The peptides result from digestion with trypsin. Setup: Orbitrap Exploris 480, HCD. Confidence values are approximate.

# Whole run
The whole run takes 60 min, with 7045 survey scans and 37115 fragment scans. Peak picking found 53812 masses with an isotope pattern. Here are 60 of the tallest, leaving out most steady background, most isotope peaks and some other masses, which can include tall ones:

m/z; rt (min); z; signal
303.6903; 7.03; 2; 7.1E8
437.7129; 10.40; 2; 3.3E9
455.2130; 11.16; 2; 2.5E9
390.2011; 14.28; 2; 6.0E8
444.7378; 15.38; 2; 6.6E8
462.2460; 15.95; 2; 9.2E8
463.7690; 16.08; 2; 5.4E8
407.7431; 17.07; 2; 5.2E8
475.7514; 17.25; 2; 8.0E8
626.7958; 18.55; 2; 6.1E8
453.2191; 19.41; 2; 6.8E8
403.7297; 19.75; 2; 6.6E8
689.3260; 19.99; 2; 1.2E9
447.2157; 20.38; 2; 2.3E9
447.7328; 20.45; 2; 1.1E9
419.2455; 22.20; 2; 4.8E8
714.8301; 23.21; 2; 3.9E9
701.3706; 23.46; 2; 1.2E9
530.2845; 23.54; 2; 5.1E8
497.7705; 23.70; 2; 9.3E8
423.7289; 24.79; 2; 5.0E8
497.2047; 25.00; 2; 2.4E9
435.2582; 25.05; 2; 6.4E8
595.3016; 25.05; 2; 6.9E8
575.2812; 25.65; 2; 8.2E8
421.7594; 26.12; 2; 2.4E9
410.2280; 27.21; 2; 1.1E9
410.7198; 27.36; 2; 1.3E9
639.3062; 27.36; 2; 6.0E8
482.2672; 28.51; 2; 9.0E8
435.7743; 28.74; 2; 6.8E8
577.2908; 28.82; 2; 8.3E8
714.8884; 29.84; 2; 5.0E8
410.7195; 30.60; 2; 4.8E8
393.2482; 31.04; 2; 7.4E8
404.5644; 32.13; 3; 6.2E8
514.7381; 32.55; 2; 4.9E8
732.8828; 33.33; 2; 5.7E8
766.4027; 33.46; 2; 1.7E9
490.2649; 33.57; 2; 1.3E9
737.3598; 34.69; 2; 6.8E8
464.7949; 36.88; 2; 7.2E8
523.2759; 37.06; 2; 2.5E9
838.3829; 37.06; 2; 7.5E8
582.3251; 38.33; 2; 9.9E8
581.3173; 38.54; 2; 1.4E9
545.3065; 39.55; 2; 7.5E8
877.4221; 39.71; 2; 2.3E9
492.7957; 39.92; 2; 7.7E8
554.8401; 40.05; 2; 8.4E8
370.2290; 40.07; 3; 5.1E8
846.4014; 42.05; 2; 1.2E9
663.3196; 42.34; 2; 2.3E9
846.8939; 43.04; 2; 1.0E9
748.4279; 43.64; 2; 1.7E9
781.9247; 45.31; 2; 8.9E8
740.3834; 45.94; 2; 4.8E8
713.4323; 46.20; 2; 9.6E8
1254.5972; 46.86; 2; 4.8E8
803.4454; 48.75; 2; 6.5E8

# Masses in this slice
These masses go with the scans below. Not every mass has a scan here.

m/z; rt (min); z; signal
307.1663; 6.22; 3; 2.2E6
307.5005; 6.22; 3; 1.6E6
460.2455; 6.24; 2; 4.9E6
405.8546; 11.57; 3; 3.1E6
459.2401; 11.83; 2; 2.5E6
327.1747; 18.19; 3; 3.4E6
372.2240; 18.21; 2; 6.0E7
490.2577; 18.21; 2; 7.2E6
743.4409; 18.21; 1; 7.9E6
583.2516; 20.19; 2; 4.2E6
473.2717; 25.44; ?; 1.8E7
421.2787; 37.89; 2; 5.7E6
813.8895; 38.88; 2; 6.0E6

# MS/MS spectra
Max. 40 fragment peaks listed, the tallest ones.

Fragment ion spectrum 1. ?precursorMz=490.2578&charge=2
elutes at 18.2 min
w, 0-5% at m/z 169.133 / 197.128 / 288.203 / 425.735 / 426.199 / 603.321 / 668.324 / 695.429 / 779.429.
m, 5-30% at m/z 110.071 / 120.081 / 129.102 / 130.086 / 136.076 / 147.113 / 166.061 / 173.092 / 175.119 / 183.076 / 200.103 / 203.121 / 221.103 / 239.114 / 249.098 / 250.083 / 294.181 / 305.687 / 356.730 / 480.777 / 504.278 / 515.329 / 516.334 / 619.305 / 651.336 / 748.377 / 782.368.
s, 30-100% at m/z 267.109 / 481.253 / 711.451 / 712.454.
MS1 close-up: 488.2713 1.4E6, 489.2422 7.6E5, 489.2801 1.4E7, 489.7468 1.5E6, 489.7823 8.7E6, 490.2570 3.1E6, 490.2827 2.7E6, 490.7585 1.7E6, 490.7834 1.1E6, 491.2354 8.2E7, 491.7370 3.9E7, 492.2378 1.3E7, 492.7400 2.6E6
Candidates:
- EAKDELFK	firm, 99%
Peak assignments: 481.253 parent-H2O++, 129.102 y1-H2O+, 147.113 y1+, 120.081 immonium F, 130.086 y1-NH3+, 294.181 y2+, 651.336 y5+, 183.076 b2-H2O+, 173.092 a2+, 668.324 b6-H2O+, 779.429 y6+, 426.199 b4-H2O+, 425.735 y7++

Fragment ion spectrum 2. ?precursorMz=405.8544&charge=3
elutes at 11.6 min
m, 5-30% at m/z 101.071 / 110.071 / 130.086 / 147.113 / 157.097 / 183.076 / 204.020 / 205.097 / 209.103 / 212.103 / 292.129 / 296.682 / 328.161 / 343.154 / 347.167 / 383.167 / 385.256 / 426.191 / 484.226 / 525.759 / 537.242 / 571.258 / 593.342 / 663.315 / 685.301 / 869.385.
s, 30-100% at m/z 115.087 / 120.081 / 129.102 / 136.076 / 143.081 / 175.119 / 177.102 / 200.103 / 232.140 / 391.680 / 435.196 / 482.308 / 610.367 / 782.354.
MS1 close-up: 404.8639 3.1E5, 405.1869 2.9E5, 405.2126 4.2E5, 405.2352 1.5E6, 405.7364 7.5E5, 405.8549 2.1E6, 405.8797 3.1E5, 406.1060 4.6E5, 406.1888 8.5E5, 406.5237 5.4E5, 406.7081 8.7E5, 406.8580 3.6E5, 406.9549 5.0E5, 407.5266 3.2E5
Candidates:
- AAGFSPNSHDGR	firm, 99%
Peak assignments: 115.087 a2+, 391.680 y7++, 120.081 immonium F, 782.354 y7+, 200.103 b3+, 435.196 b9++, 143.081 b2+, 177.102 int GF-CO, 175.119 y1+, 232.140 y2+, 205.097 int GF, 571.258 y5+, 685.301 y6+, 869.385 b9+, 110.071 immonium H, 537.242 y10++, 484.226 y4+, 426.191 b9-H2O++, 383.167 y7-NH3++, 292.129 int GFS, 212.103 int PN, 347.167 b4+, 343.154 y6++

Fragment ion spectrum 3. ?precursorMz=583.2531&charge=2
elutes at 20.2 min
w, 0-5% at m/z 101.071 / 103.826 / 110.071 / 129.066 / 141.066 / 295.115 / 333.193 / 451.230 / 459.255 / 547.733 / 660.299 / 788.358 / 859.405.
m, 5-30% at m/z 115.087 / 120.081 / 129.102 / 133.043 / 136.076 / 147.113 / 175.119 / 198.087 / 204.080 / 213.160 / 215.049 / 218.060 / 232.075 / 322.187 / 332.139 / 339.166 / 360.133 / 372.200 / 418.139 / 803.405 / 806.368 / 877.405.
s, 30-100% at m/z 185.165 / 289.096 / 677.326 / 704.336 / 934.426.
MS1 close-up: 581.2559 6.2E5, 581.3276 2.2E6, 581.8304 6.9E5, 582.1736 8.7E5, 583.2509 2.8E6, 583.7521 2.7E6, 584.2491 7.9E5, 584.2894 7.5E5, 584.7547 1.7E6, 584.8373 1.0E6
Candidates:
- AC[Carbamidomethyl]GAEPEEFR	firm, 99%
Peak assignments: 934.426 y8+, 677.326 y5+, 289.096 b3+, 232.075 b2+, 806.368 y6+, 204.080 a2+, 877.405 y7+, 322.187 y2+, 175.119 y1+, 120.081 immonium F, 360.133 b4+, 418.139 int C[Carbamidomethyl]GAE, 218.060 int C[Carbamidomethyl]G, 339.166 y5++, 332.139 a4+, 133.043 immonium C(cam), 451.230 y3+, 788.358 y6-H2O+, 547.733 y9++, 660.299 y5-NH3+, 129.066 int GA, 101.071 int GA-CO

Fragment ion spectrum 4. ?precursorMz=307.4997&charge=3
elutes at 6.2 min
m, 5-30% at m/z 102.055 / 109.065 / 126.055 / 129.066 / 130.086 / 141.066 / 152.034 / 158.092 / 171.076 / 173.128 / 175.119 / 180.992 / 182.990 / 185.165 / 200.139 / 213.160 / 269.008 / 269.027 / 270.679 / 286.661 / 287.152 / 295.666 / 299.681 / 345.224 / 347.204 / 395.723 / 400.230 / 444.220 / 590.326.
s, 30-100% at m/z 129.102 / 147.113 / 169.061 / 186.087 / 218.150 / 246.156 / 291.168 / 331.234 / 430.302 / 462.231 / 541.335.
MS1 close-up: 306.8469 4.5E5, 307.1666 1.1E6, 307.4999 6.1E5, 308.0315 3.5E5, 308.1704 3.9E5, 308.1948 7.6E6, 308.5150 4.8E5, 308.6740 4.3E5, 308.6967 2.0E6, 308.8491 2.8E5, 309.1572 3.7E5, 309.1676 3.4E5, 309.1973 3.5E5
Candidates:
- ESIKDTAR isolated at M+1	firm, 99%
Peak assignments: 462.231 y4+, 246.156 y2+, 175.119 y1+, 295.666 y5++, 347.204 y3+, 590.326 y5+, 158.092 y1-NH3+, 395.723 y7++, 444.220 y4-H2O+, 102.055 a1+, 286.661 y5-H2O++

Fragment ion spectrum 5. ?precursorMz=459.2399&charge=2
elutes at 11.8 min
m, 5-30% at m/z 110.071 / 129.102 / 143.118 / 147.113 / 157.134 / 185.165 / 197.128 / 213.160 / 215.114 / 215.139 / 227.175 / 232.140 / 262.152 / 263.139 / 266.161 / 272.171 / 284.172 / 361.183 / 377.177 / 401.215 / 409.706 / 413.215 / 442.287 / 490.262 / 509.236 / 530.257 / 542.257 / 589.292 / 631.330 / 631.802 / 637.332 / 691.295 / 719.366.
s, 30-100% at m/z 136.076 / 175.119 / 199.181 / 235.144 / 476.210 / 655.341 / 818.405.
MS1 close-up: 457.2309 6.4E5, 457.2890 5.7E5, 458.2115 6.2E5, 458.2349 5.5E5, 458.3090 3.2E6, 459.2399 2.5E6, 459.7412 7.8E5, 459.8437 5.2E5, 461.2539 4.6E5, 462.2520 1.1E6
Candidates:
- VYLEEHK	firm, 99%
Peak assignments: 655.341 y5+, 235.144 a2+, 136.076 immonium Y, 818.405 y6+, 284.172 y2+, 263.139 b2+, 129.102 y1-H2O+, 542.257 y4+, 110.071 immonium H, 409.706 y6++, 147.113 y1+, 509.236 int LEEH, 413.215 y3+, 637.332 y5-H2O+, 266.161 y2-H2O+

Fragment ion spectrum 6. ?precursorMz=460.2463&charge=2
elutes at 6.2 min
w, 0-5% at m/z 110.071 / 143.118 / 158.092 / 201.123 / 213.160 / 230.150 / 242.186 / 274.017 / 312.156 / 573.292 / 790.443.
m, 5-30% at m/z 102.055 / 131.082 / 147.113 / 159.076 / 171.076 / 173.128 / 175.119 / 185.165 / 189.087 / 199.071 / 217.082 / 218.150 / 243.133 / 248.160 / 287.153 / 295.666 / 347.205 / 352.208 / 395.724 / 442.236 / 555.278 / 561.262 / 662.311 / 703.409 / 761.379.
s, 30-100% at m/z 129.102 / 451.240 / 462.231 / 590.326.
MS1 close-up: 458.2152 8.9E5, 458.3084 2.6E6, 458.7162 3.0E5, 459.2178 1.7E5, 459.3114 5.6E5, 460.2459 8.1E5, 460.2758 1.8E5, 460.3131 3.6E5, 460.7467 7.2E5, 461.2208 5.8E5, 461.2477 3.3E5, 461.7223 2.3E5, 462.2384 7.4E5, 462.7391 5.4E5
Candidates:
- ESIKDTAR	firm, 99%
Peak assignments: 451.240 parent-H2O++, 590.326 y5+, 462.231 y4+, 347.205 y3+, 395.724 y7++, 295.666 y5++, 175.119 y1+, 703.409 y6+, 217.082 b2+, 173.128 int SI-CO, 199.071 b2-H2O+, 352.208 y6++, 189.087 a2+, 555.278 b5-H2O+, 102.055 a1+, 287.153 y5-NH3++, 201.123 int SI, 573.292 b5+, 158.092 y1-NH3+, 790.443 y7+, 312.156 b3-H2O+, 242.186 int IK

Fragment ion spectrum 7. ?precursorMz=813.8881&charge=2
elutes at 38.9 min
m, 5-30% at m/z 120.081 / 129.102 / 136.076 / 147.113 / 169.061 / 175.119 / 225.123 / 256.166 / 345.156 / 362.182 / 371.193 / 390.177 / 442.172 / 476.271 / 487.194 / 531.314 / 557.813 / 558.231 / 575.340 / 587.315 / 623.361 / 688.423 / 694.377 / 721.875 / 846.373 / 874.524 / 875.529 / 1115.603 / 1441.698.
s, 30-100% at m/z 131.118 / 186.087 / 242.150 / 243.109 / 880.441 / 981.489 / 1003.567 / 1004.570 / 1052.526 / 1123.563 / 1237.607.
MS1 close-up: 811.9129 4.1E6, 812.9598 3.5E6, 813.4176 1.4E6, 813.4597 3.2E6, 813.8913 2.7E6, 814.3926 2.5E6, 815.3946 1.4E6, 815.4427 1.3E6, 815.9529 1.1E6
Candidates:
- GQGFNAATGEYGDLVK	firm, 99%
Peak assignments: 1052.526 y10+, 981.489 y9+, 880.441 y8+, 1237.607 y12+, 186.087 b2+, 1123.563 y11+, 243.109 b3+, 120.081 immonium F, 487.194 b5-NH3+, 147.113 y1+, 1441.698 y14+, 694.377 y6+, 362.182 a4+, 169.061 b2-NH3+, 531.314 y5+, 129.102 y1-H2O+, 390.177 b4+, 558.231 b6-NH3+, 136.076 immonium Y

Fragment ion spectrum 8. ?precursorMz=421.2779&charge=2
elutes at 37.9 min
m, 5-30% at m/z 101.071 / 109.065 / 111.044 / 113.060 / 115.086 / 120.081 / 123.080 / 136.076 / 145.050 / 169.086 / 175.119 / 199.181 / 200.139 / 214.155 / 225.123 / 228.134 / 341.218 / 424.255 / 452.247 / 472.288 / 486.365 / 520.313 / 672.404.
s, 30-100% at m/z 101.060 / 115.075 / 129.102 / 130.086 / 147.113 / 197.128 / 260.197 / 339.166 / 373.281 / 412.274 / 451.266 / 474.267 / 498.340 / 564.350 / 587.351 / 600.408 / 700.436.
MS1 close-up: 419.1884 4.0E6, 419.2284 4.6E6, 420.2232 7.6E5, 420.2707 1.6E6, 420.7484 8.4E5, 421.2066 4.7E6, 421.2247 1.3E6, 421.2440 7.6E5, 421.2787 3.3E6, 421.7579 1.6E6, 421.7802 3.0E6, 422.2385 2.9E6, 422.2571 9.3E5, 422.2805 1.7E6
Candidates:
- QLNLIIK	firm, 99%
Peak assignments: 412.274 parent-H2O++, 147.113 y1+, 260.197 y2+, 339.166 b3-NH3+, 451.266 b4-H2O+, 130.086 y1-NH3+, 129.102 y1-H2O+, 600.408 y5+, 564.350 b5-H2O+, 373.281 y3+, 214.155 a2+, 341.218 int LNL, 452.247 b4-NH3+, 228.134 int LN, 101.071 a1+, 486.365 y4+, 225.123 b2-NH3+, 200.139 int LN-CO

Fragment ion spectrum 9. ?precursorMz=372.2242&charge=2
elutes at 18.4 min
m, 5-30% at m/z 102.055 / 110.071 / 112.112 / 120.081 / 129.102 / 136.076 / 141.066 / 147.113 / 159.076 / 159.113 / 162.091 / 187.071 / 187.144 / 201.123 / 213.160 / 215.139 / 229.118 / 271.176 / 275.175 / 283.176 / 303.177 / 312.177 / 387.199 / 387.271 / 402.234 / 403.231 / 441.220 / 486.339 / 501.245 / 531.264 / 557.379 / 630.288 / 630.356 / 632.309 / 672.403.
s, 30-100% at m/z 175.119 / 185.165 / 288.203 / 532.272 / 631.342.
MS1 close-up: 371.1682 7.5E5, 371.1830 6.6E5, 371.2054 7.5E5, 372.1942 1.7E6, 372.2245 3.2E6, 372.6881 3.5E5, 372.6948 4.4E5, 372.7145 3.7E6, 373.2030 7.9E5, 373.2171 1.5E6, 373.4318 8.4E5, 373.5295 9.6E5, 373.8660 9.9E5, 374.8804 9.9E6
Candidates:
- ADAVVLR	firm, 99%
Peak assignments: 288.203 y2+, 175.119 y1+, 557.379 y5+, 387.271 y3+, 187.071 b2+, 159.076 a2+, 486.339 y4+, 672.403 y6+, 271.176 y2-NH3+

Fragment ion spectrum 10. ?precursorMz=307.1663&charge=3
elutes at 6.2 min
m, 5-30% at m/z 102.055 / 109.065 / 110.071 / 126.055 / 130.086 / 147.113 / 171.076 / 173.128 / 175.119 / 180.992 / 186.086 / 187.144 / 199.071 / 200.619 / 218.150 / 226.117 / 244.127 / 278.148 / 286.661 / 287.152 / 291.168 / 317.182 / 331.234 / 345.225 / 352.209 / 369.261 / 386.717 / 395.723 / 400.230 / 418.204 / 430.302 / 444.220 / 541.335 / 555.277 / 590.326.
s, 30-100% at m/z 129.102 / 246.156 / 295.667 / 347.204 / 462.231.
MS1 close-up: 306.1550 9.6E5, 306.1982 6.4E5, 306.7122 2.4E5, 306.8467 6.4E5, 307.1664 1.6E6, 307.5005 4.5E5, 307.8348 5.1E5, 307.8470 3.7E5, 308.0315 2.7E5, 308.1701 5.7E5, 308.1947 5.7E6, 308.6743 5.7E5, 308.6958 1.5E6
The same neutral mass as scan 6, at another charge and at about the same time. The peaks in common include scan 6's y1+, y3+, y4+, y5+, y5++, y6++ and y7++.
Candidates:
- ESIKDTAR	firm, 99%
Peak assignments: 462.231 y4+, 246.156 y2+, 295.667 y5++, 347.204 y3+, 175.119 y1+, 590.326 y5+, 395.723 y7++, 444.220 y4-H2O+, 286.661 y5-H2O++, 102.055 a1+, 199.071 b2-H2O+, 555.277 b5-H2O+, 352.209 y6++, 244.127 int KD, 386.717 y7-H2O++

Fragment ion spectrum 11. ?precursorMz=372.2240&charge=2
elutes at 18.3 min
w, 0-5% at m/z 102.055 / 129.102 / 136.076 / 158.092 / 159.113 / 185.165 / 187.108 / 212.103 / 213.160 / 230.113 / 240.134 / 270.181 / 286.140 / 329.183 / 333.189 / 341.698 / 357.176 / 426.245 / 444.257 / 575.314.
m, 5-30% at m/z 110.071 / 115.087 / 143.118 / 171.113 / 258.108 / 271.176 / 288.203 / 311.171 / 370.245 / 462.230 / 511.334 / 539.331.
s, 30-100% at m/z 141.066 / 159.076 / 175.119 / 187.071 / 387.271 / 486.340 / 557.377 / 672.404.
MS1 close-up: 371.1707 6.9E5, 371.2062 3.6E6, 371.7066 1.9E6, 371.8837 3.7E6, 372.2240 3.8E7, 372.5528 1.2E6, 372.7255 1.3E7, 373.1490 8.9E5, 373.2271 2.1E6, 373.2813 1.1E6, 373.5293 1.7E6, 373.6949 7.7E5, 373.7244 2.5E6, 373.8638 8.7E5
The same precursor as scan 9 and at about the same time. The peaks in common include that scan's b2+, y1+, y2+, y3+, y4+, y5+ and y6+.
Candidates:
- ADAVVLR	firm, 99%
Peak assignments: 557.377 y5+, 387.271 y3+, 187.071 b2+, 486.340 y4+, 159.076 a2+, 672.404 y6+, 175.119 y1+, 258.108 b3+, 143.118 int AV-CO, 288.203 y2+, 271.176 y2-NH3+, 171.113 int AV, 370.245 y3-NH3+, 213.160 int VL, 158.092 y1-NH3+, 270.181 int AVV, 185.165 int VL-CO, 329.183 a4+, 230.113 a3+, 357.176 b4+, 286.140 int DAV

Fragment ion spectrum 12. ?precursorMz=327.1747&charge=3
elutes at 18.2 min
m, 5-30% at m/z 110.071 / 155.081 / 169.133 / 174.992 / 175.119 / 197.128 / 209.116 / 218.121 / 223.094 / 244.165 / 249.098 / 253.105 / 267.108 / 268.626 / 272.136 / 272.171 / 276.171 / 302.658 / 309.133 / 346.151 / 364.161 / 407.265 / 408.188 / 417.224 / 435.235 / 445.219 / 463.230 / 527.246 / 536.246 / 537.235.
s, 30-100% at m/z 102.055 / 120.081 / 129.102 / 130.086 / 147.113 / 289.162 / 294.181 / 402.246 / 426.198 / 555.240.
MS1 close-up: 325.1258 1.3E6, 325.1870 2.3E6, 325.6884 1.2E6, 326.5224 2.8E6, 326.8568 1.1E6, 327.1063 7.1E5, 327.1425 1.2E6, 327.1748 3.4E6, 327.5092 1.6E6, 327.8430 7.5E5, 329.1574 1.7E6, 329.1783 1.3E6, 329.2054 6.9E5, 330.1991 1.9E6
Candidates:
- EAKDELFK	good, 90%
Peak assignments: 129.102 y1-H2O+, 294.181 y2+, 147.113 y1+, 426.198 b4-H2O+, 120.081 immonium F, 555.240 b5-H2O+, 130.086 y1-NH3+, 102.055 a1+, 407.265 y3+, 276.171 y2-H2O+, 417.224 y7-NH3++

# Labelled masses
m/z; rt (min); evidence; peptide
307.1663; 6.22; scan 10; ESIKDTAR
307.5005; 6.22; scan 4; ESIKDTAR isolated at M+1
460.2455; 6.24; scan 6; ESIKDTAR
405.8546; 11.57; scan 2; AAGFSPNSHDGR
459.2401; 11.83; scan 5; VYLEEHK
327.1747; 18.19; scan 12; EAKDELFK
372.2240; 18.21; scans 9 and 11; ADAVVLR
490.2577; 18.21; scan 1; EAKDELFK
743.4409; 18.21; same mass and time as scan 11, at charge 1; ADAVVLR
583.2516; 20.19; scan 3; AC[Carbamidomethyl]GAEPEEFR
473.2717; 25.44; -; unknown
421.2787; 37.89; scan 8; QLNLIIK
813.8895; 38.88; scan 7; GQGFNAATGEYGDLVK